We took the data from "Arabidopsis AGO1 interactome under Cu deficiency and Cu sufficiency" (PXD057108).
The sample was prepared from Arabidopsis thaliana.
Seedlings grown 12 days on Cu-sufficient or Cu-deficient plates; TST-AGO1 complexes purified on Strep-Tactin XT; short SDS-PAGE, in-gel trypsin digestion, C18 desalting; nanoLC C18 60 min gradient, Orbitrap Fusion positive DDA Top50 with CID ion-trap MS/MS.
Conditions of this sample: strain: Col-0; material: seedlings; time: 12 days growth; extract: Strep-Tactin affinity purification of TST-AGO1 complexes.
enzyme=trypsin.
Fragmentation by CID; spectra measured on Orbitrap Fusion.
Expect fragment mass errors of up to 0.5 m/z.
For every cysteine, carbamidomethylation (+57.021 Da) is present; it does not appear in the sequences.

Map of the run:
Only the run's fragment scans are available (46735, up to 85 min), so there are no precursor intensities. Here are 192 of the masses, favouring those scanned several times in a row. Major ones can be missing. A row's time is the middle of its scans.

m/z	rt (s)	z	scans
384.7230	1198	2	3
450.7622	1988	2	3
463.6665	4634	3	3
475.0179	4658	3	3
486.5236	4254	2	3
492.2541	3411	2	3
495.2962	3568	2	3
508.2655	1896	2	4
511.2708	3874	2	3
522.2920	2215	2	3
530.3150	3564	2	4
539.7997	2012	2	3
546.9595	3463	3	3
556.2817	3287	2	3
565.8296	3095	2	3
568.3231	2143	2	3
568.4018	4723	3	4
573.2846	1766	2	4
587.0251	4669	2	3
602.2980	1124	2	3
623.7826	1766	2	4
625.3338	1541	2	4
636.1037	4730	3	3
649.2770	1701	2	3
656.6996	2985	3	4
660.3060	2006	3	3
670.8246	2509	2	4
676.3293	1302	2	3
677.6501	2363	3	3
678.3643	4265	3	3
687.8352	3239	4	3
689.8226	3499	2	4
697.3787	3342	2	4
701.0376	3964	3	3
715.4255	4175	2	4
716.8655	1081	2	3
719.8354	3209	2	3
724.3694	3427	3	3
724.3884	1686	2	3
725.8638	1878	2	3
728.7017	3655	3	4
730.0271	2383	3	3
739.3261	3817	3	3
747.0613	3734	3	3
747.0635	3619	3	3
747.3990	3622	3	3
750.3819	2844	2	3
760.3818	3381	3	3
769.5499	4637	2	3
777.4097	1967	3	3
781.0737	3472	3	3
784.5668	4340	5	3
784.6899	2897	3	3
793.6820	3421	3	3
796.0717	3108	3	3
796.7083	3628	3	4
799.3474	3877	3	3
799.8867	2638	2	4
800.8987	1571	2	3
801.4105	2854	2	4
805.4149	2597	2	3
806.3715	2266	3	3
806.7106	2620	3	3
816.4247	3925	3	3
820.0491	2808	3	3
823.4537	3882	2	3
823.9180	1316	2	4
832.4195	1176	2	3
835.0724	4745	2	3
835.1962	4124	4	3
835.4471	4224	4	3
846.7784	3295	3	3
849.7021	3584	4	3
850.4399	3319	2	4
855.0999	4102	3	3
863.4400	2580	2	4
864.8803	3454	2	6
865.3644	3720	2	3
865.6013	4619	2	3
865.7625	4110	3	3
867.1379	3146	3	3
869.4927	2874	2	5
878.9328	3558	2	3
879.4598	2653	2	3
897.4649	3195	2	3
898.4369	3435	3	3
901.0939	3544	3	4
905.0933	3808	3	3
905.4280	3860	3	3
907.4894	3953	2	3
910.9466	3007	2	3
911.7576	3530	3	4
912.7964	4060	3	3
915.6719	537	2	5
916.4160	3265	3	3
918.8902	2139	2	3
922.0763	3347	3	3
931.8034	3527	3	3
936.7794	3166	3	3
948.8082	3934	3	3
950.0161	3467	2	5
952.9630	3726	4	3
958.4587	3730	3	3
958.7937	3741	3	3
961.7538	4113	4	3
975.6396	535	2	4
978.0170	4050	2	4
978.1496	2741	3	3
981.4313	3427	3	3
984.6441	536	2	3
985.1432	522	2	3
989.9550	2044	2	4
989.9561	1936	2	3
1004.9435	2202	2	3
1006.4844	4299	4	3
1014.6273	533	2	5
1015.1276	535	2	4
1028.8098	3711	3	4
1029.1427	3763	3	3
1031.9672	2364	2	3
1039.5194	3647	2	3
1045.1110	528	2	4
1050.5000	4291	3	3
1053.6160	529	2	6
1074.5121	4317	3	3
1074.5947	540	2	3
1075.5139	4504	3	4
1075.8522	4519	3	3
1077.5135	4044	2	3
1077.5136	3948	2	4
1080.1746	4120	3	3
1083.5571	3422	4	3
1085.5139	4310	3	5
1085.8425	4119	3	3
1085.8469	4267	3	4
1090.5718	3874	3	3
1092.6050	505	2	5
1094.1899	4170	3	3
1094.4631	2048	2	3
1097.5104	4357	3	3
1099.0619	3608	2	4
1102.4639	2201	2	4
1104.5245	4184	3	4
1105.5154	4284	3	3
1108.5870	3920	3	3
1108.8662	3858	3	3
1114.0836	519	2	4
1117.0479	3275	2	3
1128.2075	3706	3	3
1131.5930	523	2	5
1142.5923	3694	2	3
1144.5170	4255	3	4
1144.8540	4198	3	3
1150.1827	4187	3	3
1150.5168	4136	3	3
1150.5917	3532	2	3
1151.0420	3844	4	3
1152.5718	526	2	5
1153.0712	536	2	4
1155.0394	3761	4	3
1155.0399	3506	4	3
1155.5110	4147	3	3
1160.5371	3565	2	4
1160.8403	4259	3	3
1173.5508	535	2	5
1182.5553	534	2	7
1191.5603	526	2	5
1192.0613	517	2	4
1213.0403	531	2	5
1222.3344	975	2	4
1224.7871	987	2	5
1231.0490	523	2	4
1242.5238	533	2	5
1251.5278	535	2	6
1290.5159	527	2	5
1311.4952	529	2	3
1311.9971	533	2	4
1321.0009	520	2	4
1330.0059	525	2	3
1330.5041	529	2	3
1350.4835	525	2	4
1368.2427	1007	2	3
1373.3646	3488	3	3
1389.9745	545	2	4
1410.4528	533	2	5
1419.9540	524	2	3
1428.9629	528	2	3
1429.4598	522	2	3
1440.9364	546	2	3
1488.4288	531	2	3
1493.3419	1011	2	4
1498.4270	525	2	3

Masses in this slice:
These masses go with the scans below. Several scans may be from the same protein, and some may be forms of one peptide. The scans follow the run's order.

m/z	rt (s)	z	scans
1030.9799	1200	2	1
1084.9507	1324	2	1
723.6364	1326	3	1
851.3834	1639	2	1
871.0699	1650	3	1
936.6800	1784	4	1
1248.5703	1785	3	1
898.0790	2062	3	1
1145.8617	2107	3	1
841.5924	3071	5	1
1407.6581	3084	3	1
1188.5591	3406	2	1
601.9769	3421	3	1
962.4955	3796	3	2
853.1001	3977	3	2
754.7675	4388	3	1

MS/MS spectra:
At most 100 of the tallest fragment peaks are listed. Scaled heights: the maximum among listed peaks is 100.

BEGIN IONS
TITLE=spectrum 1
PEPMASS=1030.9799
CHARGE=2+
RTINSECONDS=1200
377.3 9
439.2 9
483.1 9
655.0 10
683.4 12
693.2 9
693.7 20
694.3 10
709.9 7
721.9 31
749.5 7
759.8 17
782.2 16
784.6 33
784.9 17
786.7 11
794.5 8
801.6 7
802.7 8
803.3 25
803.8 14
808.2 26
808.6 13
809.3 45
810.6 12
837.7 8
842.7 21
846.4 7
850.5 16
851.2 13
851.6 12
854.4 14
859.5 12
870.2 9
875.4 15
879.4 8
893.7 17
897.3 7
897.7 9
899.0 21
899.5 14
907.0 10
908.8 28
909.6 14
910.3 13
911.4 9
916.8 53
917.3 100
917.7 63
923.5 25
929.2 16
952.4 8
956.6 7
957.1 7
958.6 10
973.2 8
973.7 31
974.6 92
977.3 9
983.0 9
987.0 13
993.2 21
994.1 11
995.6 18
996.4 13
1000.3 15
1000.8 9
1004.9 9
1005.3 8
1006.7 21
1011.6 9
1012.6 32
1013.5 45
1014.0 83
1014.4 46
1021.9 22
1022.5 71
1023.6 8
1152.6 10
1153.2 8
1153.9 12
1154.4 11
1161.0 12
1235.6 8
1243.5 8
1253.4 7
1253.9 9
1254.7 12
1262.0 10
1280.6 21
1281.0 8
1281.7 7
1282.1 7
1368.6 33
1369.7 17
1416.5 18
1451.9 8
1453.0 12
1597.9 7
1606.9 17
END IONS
Match: EVNGGSTHKEVDDTQSTTR, 99%
Protein: KH domain-containing protein (At1g33680, Q0WLY0)
Peak annotations: 377.3 y3, 439.2 b5-H2O, 693.2 y6, 782.2 b8, 808.2 y7, 910.3 b9, 911.4 b9 iso1, 917.3 y17 2+, 923.5 y8, 1005.3 y9-NH3, 1021.9 parent-H2O 2+, 1022.5 y9, 1023.6 y9 iso1, 1235.6 b12-H2O, 1253.4 b12, 1368.6 b13, 1369.7 b13 iso1, 1416.5 y12, 1451.9 b14-H2O, 1597.9 b15

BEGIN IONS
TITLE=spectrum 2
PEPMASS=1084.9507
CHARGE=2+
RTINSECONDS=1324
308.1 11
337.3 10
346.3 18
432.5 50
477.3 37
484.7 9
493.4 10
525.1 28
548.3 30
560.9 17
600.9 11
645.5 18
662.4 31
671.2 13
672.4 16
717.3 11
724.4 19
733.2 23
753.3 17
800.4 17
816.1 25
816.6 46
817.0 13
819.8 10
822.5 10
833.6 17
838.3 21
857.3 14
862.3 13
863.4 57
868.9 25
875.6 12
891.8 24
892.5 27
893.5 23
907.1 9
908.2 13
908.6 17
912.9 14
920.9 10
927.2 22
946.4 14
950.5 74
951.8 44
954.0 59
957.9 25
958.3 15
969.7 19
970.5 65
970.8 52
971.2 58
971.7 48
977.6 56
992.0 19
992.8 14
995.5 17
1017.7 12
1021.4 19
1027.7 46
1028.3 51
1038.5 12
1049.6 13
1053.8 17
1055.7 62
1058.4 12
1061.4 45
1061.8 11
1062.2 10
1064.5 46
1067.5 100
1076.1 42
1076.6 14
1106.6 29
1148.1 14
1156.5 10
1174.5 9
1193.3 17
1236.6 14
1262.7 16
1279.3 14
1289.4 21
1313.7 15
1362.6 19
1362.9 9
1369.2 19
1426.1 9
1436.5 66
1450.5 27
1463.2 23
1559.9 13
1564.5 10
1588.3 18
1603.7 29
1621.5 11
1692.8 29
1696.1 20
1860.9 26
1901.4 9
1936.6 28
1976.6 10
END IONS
Match: EVTDCDSQKEDEANAGGESK, 99%
Protein: KH domain-containing protein (At1g33680, Q0WLY0)
Peak annotations: 477.3 y5, 548.3 y6, 662.4 y7, 862.3 y9, 971.2 y18 2+, 977.6 y10, 1076.1 parent-H2O 2+, 1106.6 y11, 1174.5 b10-H2O, 1362.6 y13, 1436.5 b12, 1603.7 b14-H2O, 1692.8 b15

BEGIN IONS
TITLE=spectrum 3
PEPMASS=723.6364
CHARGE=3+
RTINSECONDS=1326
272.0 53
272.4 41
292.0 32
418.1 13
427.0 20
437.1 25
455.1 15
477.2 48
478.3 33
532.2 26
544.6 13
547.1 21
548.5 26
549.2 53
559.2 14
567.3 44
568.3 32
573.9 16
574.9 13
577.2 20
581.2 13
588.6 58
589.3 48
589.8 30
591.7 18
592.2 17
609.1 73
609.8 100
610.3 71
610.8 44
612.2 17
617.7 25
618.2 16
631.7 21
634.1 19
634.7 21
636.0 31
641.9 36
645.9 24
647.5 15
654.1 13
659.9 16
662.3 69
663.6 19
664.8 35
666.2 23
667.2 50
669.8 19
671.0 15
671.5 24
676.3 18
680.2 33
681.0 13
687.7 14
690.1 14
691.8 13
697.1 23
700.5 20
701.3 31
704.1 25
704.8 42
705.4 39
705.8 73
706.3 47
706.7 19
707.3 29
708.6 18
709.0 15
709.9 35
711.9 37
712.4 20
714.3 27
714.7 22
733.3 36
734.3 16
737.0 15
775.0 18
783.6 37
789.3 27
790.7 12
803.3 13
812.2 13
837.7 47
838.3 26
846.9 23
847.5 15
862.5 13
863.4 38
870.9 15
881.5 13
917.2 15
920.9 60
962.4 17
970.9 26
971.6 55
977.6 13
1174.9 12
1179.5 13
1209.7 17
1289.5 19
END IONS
Same neutral mass as scan 2, at another charge and at about the same time. Shared peaks include scan 2's y5, y7, y9 and y18 2+.
Match: EVTDCDSQKEDEANAGGESK, 90%
Protein: KH domain-containing protein (At1g33680, Q0WLY0)
Peak annotations: 477.2 y5, 532.2 b9 2+, 617.7 y12 2+, 662.3 y7, 733.3 y8, 734.3 y8 iso1, 789.3 b7-H2O, 846.9 b15 2+, 862.5 y9, 970.9 y18 2+

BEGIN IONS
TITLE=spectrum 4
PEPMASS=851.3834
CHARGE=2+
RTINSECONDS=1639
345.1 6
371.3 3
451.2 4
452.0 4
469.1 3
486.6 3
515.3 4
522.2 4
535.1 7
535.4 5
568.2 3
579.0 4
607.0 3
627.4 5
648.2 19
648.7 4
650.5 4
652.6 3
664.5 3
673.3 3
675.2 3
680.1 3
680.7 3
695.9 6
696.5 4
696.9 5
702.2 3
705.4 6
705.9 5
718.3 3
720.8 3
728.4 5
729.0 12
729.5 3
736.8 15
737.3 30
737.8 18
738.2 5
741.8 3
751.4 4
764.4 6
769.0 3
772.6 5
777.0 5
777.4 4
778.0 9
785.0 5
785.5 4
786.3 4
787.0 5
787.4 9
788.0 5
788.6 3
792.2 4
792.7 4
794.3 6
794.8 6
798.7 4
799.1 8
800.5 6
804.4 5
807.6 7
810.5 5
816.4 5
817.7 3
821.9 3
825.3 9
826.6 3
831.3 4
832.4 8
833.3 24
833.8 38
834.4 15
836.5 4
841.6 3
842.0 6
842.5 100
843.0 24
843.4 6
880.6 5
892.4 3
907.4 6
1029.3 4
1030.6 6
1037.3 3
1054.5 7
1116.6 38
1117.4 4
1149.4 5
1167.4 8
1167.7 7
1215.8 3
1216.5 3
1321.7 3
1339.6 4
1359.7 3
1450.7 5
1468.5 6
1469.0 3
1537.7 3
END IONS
Match: EVNGSVSHDEIGDESK, 99%
Protein: KH domain-containing protein (At1g33680, Q0WLY0)
Peak annotations: 345.1 y3-H2O, 469.1 b5-H2O, 535.1 y5, 568.2 b6-H2O, 648.2 y6, 673.3 b7, 737.3 y14 2+, 777.4 y7, 778.0 y15-H2O 2+ or b15 2+, 792.2 b8-H2O, 842.5 parent-H2O 2+, 1029.3 y9, 1037.3 b10-NH3, 1054.5 b10, 1116.6 y10, 1117.4 y10 iso1, 1149.4 b11-H2O, 1167.4 b11, 1468.5 b14

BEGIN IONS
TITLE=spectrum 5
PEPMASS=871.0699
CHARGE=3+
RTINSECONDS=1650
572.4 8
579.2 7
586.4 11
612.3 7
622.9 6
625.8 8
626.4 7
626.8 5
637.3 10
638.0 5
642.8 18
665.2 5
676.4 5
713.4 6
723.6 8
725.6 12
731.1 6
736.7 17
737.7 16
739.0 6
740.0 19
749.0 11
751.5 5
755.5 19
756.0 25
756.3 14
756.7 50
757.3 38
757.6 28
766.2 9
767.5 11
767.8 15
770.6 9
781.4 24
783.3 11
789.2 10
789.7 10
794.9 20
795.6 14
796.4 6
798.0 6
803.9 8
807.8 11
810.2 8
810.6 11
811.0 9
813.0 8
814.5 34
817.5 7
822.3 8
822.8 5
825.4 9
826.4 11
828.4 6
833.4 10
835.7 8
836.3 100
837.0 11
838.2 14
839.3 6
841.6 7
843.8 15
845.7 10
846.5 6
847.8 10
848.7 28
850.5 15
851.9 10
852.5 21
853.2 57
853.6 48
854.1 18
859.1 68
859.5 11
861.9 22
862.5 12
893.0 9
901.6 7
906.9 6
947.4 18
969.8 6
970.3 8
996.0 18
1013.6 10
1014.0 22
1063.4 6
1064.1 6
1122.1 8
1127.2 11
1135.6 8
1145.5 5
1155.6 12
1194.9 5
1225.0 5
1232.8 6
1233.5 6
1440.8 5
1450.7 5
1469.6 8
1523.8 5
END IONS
Match: EVNGSVSHDEIGDESKEVNGGSTHK, 90%
Protein: KH domain-containing protein (At1g33680, Q0WLY0)
Peak annotations: 572.4 y11 2+, 586.4 y6 or b6, 757.3 y22 3+, 781.4 y8-H2O, 810.2 b8, 843.8 y16 2+, 901.6 y17 2+, 906.9 b17 2+, 970.3 y18 2+, 1013.6 y19 2+ or b19 2+, 1450.7 b14-H2O

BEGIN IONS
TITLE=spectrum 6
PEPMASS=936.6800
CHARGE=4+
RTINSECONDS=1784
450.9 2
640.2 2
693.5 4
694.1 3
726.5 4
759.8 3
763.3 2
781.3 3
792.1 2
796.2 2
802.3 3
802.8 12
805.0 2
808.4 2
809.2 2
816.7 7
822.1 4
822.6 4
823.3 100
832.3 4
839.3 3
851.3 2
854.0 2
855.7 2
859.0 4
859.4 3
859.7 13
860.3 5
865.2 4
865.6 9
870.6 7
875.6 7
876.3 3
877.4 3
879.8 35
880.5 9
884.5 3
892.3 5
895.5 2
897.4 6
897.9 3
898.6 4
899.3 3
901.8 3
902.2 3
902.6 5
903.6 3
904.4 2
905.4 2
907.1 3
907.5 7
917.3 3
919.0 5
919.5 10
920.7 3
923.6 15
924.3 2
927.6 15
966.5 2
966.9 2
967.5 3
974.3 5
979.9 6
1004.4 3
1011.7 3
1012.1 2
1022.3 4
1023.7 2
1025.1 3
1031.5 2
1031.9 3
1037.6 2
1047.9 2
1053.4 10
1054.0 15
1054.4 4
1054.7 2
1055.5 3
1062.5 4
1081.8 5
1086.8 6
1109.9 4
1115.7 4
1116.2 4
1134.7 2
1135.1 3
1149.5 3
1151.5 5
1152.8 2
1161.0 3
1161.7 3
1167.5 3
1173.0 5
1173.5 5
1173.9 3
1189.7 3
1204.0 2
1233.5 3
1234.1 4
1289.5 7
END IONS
Match: EVNGSVSHDEIGDESKEVNGGSTHKEVDDTQSTTR, 99%
Protein: KH domain-containing protein (At1g33680, Q0WLY0)
Peak annotations: 802.8 y14 2+ or y22 3+, 808.4 y7, 923.6 y8, 1053.4 y29 3+, 1151.5 y10, 1167.5 b11

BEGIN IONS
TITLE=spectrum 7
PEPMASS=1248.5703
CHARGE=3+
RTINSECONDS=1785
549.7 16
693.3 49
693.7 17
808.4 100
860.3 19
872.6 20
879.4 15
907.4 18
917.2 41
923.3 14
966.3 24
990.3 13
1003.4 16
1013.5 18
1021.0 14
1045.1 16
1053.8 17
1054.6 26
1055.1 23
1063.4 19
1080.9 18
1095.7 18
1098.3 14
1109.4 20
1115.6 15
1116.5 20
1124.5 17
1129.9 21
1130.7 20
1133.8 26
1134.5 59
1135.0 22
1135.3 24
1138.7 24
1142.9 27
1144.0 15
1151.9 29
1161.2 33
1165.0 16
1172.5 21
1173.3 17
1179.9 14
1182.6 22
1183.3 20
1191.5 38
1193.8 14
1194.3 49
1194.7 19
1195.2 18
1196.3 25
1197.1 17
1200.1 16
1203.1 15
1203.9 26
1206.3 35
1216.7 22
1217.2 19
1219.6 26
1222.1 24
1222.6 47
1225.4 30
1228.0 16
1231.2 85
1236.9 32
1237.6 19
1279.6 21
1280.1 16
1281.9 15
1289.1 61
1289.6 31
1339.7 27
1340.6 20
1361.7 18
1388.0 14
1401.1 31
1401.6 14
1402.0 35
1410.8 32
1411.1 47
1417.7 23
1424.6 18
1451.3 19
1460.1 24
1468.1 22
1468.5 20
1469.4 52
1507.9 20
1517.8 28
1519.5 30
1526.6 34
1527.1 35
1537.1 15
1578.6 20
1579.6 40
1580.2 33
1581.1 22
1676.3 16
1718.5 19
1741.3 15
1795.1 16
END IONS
Same neutral mass as scan 6, in a different charge state and at about the same time. The peaks in common include that scan's y7, y8 and y29 3+.
Match: EVNGSVSHDEIGDESKEVNGGSTHKEVDDTQSTTR, 90%
Protein: KH domain-containing protein (At1g33680, Q0WLY0)
Peak annotations: 693.3 y6, 808.4 y7, 907.4 b9-H2O or b17 2+, 917.2 y17 2+, 923.3 y8, 1013.5 b19 2+, 1053.8 y29 3+, 1054.6 b10, 1138.7 y21 2+, 1203.1 y22 2+, 1279.6 y11, 1289.1 y24 2+, 1339.7 b13, 1340.6 b13 iso1, 1361.7 b26 2+, 1411.1 b27 2+, 1468.5 b14 or b28 2+, 1517.8 y13, 1526.6 b29 2+, 1579.6 y29 2+

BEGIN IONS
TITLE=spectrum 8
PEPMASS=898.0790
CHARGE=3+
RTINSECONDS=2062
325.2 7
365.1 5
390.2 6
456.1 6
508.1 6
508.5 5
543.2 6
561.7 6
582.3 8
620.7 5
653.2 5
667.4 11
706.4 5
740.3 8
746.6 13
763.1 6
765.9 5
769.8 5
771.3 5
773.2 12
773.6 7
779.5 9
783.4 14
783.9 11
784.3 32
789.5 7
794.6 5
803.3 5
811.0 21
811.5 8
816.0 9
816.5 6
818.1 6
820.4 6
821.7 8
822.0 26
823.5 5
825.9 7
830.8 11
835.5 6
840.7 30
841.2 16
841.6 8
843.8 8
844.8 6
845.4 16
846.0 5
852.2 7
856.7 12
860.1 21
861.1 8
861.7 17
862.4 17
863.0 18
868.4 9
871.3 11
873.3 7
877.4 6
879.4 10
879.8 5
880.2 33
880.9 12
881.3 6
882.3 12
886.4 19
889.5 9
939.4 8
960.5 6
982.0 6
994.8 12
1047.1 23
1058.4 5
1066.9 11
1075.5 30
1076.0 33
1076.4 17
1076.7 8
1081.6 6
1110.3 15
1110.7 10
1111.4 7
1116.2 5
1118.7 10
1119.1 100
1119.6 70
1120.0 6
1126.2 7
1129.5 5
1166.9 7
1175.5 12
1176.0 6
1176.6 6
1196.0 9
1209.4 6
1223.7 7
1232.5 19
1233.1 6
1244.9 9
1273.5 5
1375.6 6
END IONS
Match: EVNISGSQNEGEDDSKETNDVVAQK, 99%
Protein: KH domain-containing protein (At1g33680, Q0WLY0)
Peak annotations: 325.2 b3-H2O, 456.1 b4, 543.2 b5, 582.3 b6-H2O, 667.4 y12 2+, 746.6 y21 3+, 773.2 y7, 784.3 y22 3+, 789.5 y14 2+, 818.1 y15 2+, 845.4 b16 2+, 882.3 y16 2+, 939.4 y17 2+, 960.5 b18 2+, 1047.1 y19 2+, 1058.4 b10, 1076.0 y20 2+, 1119.1 y21 2+, 1175.5 y22 2+, 1232.5 y23 2+

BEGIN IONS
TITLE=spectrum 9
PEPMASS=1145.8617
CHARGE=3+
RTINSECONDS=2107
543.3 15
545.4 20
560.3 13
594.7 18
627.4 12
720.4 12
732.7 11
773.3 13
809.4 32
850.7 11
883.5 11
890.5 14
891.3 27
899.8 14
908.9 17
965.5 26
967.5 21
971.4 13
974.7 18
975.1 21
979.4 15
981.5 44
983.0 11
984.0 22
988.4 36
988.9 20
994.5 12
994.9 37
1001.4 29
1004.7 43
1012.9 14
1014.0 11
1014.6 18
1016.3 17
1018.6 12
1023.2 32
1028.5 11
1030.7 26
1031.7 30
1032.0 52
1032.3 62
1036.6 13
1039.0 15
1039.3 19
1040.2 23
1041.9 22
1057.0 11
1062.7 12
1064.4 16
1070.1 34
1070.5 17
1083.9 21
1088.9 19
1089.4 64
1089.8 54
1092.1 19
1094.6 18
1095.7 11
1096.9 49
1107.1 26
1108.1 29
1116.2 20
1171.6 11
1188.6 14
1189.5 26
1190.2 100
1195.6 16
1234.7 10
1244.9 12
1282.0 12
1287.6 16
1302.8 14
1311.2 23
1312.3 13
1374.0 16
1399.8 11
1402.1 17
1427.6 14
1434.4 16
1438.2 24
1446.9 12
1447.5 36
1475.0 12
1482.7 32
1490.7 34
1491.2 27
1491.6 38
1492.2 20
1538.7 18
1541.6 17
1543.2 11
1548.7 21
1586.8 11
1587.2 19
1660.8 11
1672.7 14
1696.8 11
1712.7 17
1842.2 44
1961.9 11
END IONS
Compared with scan 8, this peptide measures about 743.35 Da heavier. The peaks in common include scan 8's b5. Moved by the same mass, divided by the ion's charge: scan 8's y12 2+ to 1039.3 (y19 2+ here), y15 2+ to 1189.5 (y22 2+ here), y17 2+ to 1311.2 (y24 2+ here), y20 2+ to 1447.5 (y27 2+ here), y21 2+ to 1490.7 (y28 2+ here).
Match: EVNISGSQNEGEDDSKETNDVVAQKEVENGSK, 90%
Protein: KH domain-containing protein (At1g33680, Q0WLY0)
Peak annotations: 543.3 b5, 545.4 y10 2+, 809.4 y15 2+, 890.5 y8, 981.5 y18 2+, 1018.6 y9, 1032.0 y29 3+, 1039.3 y19 2+, 1070.1 y30 3+, 1089.4 y10, 1096.9 y20 2+, 1171.6 y11-NH3, 1188.6 y11, 1189.5 y22 2+, 1287.6 y12, 1311.2 y24 2+, 1402.1 b26 2+, 1447.5 y27 2+, 1490.7 y28 2+, 1961.9 y18

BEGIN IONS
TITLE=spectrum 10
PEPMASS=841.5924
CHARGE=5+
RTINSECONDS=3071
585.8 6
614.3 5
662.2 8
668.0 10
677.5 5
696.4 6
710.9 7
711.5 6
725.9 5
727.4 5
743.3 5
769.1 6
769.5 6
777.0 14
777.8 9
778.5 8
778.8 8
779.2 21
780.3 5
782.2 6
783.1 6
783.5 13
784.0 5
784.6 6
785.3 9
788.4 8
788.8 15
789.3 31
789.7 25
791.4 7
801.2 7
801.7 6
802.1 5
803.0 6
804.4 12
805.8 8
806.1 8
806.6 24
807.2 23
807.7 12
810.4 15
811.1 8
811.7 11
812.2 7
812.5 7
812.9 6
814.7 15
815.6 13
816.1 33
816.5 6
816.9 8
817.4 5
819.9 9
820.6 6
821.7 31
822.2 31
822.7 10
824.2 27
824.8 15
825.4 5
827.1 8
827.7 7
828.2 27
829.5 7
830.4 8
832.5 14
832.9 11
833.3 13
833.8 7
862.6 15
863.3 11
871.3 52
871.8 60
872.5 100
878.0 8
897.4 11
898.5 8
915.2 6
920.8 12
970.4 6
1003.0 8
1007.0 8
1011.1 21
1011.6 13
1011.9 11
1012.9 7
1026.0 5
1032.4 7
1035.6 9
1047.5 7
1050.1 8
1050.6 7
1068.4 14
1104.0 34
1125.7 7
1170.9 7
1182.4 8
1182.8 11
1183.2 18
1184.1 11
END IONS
Match: KLENLESEILEQQHAGSIDNDVSVDDDKNASDYCQPK, 90%
Protein: KH domain-containing protein (At1g33680, Q0WLY0)
Peak annotations: 727.4 b6, 810.4 y6, 821.7 b22 3+, 871.3 y15 2+, 897.4 y7, 898.5 y7 iso1, 1035.6 y18 2+, 1068.4 b19 2+, 1182.8 b21 2+

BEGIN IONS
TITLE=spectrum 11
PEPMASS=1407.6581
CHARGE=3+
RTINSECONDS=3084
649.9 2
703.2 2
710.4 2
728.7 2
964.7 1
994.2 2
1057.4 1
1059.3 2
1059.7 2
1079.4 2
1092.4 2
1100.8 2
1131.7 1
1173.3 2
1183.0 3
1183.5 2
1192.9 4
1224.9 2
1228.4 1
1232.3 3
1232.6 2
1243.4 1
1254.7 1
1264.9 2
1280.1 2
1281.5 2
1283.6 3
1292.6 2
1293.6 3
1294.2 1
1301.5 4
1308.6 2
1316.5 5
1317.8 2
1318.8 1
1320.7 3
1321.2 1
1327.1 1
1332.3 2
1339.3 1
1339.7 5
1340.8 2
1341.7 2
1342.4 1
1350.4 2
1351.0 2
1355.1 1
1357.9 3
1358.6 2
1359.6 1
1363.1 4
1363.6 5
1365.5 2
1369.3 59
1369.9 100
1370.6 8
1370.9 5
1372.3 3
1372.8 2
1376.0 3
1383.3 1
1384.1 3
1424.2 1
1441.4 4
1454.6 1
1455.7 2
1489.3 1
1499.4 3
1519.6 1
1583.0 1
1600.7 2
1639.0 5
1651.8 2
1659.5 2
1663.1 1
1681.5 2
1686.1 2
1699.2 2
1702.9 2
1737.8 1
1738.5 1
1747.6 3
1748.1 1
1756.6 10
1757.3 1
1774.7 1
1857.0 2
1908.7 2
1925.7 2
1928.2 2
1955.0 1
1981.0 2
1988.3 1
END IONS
Match: KLEN(deam)LESEILEQQHAGSIDNDVSVDDDKNASDYCQLK, 35% or KLENLESEILEQQ(deam)HAGSIDNDVSVDDDKNASDYCQLK, 5% or KLENLESEILEQQHAGSIDNDVSVDDDKNASDYCQLK at M+1, 5% or KLENLESEILEQ(deam)QHAGSIDNDVSVDDDKNASDYCQLK, 5%
Protein: a variant or close relative of KH domain-containing protein (At1g33680, Q0WLY0), if the peptide is right
Peak annotations (first sequence): 1059.7 b19-H2O 2+, 1183.0 b21 2+, 1341.7 y11

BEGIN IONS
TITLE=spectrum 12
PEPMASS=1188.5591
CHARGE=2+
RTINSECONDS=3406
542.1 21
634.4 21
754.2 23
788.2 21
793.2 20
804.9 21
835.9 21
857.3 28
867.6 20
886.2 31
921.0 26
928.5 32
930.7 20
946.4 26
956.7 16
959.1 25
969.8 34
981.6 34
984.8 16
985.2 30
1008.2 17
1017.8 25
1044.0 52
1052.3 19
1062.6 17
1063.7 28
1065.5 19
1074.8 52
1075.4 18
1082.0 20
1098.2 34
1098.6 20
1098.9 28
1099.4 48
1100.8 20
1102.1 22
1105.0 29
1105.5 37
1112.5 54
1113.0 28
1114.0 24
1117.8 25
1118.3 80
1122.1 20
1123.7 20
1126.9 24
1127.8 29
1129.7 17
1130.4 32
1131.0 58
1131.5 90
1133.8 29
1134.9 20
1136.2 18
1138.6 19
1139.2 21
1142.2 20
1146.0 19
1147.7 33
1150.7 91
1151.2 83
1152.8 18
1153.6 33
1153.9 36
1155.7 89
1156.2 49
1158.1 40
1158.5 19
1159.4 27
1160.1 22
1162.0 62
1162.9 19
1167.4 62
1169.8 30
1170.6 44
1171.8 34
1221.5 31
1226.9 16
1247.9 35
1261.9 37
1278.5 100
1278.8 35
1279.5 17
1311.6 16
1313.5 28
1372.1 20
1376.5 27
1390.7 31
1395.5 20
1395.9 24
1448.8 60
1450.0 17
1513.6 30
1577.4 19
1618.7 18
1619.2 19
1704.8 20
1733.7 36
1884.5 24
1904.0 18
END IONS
Match: LDDEAVDGLGIGGTVENSGDVESK, 45% or IDDEAVDGLGIGGTVENSGDVESK, 45%
These differ only by I and L, which have the same mass.
Protein: KH domain-containing protein (At1g33680, Q0WLY0)
Peak annotations (first sequence): 634.4 y6, 867.6 y18 2+, 928.5 b9, 1063.7 y10, 1074.8 y22 2+, 1098.6 b11, 1155.7 b12, 1221.5 y12, 1278.5 y13, 1313.5 b14, 1448.8 y15, 1450.0 y15 iso1, 1618.7 y17, 1733.7 y18, 1904.0 y20

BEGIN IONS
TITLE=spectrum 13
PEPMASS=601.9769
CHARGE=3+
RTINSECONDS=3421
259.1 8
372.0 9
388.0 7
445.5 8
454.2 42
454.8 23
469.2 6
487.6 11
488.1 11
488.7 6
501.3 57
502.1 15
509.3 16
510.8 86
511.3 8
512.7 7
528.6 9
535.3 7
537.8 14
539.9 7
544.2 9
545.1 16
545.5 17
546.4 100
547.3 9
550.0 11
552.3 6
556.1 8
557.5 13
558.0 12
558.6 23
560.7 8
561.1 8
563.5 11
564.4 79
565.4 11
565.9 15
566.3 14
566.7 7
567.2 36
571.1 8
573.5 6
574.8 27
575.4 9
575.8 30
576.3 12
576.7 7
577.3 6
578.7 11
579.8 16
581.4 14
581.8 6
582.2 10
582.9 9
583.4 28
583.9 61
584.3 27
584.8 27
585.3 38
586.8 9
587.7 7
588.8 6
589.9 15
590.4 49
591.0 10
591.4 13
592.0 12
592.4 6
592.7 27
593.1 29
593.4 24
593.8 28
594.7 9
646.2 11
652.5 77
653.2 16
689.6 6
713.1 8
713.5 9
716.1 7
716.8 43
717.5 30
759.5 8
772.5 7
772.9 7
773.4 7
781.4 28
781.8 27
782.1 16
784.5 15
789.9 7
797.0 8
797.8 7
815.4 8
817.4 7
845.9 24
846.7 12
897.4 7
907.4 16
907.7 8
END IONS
Match: (ac)-AEEEVIAIPVQPSDHK, 99%
Protein: KH domain-containing protein (At1g33680, Q0WLY0)
Peak annotations: 372.0 b3, 454.2 y8 2+, 469.2 y4-NH3, 501.3 b4, 502.1 b4 iso1, 510.8 y9 2+, 546.4 y10 2+, 564.4 y15 3+, 583.4 y5, 652.5 y12 2+, 713.5 b6, 716.8 y13 2+, 781.4 y14 2+, 784.5 b7, 845.9 y15 2+, 897.4 b8, 907.4 y8

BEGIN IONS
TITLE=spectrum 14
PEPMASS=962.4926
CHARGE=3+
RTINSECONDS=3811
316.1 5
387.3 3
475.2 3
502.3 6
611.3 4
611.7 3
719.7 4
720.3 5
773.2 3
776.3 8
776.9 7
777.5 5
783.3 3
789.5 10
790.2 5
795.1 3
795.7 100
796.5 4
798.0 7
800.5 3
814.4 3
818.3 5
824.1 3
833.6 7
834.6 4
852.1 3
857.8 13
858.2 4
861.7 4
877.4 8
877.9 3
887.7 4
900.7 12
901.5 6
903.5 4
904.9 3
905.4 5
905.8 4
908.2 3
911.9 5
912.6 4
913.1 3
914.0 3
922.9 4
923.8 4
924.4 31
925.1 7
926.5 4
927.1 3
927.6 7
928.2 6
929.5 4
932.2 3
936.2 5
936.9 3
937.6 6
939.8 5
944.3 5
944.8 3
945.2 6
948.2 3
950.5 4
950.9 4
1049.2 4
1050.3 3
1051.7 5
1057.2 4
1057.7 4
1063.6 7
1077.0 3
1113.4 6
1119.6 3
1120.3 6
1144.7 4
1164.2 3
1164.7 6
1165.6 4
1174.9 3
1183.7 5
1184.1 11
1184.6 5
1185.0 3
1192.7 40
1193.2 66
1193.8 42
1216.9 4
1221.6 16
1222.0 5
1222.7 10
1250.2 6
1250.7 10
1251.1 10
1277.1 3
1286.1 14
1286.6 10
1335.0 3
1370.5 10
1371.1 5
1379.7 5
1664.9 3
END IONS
Match: DAEADPSSALRPVEIIGTVSCIEKAEK, 99%
Protein: KH domain-containing protein (At1g33680, Q0WLY0)
Peak annotations: 316.1 b3, 475.2 y4, 502.3 b5, 773.2 b8, 776.3 b15 2+, 795.7 y22 3+, 857.8 y24 3+, 877.4 y7, 900.7 y25 3+, 924.4 y26 3+, 1057.2 y19 2+, 1063.6 y9, 1113.4 b11, 1164.7 y10, 1165.6 y10 iso1, 1184.1 y22-NH3 2+ or y22-H2O 2+, 1192.7 y22 2+, 1221.6 y11, 1250.2 y23 2+, 1286.1 y24 2+, 1370.5 b26 2+, 1664.9 b16

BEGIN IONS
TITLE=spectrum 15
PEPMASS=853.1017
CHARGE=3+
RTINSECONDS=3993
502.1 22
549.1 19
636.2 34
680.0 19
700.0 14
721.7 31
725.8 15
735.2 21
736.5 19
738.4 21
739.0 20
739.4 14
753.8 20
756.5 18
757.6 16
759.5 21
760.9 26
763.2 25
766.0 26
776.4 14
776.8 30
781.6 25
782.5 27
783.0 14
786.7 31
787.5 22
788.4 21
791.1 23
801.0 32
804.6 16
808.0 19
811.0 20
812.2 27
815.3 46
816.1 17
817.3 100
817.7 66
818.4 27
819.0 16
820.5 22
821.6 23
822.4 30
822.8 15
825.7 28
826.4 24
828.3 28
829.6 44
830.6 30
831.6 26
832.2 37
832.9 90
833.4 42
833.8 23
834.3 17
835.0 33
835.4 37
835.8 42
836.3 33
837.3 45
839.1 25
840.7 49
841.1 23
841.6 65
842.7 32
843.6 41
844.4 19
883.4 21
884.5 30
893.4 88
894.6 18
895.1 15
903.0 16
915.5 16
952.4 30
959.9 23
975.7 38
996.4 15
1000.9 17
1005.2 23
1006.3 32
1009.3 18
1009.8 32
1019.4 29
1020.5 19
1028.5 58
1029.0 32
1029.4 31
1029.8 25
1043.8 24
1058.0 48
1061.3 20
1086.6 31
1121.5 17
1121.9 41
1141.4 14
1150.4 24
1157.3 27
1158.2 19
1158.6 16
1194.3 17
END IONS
Relative to scan 14, the neutral mass is about 328.17 Da lighter. Recurring here: that scan's b5. Moved by the same mass, divided by the ion's charge: scan 14's y7 to 549.1 (y4 here), y9 to 735.2 (y6 here), y11 to 893.4 (y8 here), y22 2+ to 1028.5 (y19 2+ here), y24 2+ to 1121.9 (y21 2+ here).
Match: DAEADPSSALRPVEIIGTVSCIEK, 90%
Protein: KH domain-containing protein (At1g33680, Q0WLY0)
Peak annotations: 502.1 b5, 549.1 y4, 636.2 y5, 735.2 y6, 776.8 b15 2+, 801.0 y14 2+, 832.9 b16 2+, 893.4 y8, 894.6 y8 iso1, 1005.2 b20 2+, 1006.3 y9, 1028.5 y19 2+, 1121.9 y21 2+, 1141.4 b22 2+

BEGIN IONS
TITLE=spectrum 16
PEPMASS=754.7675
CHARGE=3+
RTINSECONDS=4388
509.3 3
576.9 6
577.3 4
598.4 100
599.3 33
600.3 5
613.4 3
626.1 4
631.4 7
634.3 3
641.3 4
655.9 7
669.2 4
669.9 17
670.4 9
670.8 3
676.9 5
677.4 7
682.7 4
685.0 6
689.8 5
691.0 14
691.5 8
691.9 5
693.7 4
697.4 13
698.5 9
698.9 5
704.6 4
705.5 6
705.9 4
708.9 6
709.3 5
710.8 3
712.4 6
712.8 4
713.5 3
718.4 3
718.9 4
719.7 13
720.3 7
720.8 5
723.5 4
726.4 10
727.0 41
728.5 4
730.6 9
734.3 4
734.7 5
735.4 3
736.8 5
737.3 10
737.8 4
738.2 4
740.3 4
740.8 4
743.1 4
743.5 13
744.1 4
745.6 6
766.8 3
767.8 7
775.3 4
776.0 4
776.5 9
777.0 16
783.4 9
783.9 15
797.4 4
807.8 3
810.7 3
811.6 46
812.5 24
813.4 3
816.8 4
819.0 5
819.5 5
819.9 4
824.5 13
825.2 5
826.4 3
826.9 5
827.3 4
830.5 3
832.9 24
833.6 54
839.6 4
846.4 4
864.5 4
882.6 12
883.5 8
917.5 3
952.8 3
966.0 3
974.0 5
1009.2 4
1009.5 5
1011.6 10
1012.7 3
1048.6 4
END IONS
Match: AEKLINAVIAEVEAGGVPALAAR, 99%
Protein: KH domain-containing protein (At1g33680, Q0WLY0)
Peak annotations: 598.4 y6, 599.3 y6 iso1, 691.0 b13 2+, 697.4 y7, 726.4 b14 2+, 783.9 b16 2+, 811.6 y9, 812.5 y9 iso1, 832.9 b17 2+, 839.6 b8, 882.6 y10, 883.5 y10 iso1, 1011.6 y11, 1012.7 y11 iso1

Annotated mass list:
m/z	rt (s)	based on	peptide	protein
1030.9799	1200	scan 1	EVNGGSTHKEVDDTQSTTR	KH domain-containing protein (Q0WLY0)
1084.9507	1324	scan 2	EVTDCDSQKEDEANAGGESK	KH domain-containing protein (Q0WLY0)
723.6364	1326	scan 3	EVTDCDSQKEDEANAGGESK	KH domain-containing protein (Q0WLY0)
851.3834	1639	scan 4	EVNGSVSHDEIGDESK	KH domain-containing protein (Q0WLY0)
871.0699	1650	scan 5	EVNGSVSHDEIGDESKEVNGGSTHK	KH domain-containing protein (Q0WLY0)
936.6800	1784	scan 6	EVNGSVSHDEIGDESKEVNGGSTHKEVDDTQSTTR	KH domain-containing protein (Q0WLY0)
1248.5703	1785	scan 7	EVNGSVSHDEIGDESKEVNGGSTHKEVDDTQSTTR	KH domain-containing protein (Q0WLY0)
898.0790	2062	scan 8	EVNISGSQNEGEDDSKETNDVVAQK	KH domain-containing protein (Q0WLY0)
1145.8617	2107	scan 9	EVNISGSQNEGEDDSKETNDVVAQKEVENGSK	KH domain-containing protein (Q0WLY0)
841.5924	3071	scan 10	KLENLESEILEQQHAGSIDNDVSVDDDKNASDYCQPK	KH domain-containing protein (Q0WLY0)
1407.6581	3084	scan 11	KLEN(deam)LESEILEQQHAGSIDNDVSVDDDKNASDYCQLK (only a guess)	a variant or close relative of KH domain-containing protein (Q0WLY0), if the peptide is right
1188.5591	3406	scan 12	LDDEAVDGLGIGGTVENSGDVESK (I or L uncertain)	KH domain-containing protein (Q0WLY0)
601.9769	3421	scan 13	(ac)-AEEEVIAIPVQPSDHK	KH domain-containing protein (Q0WLY0)
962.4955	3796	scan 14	DAEADPSSALRPVEIIGTVSCIEKAEK	KH domain-containing protein (Q0WLY0)
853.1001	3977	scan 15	DAEADPSSALRPVEIIGTVSCIEK	KH domain-containing protein (Q0WLY0)
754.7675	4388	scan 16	AEKLINAVIAEVEAGGVPALAAR	KH domain-containing protein (Q0WLY0)

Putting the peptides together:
- Scans 1, 2, 3, 4, 5, 6, 7, 8, 9, 10, 12, 13, 14, 15 and 16: 13 peptides of KH domain-containing protein (At1g33680, Q0WLY0). These scans cover residues 2-17, 19-55, 59-82, 148-234 and 270-316 of its 763 residues. Scan 11 may belong here too.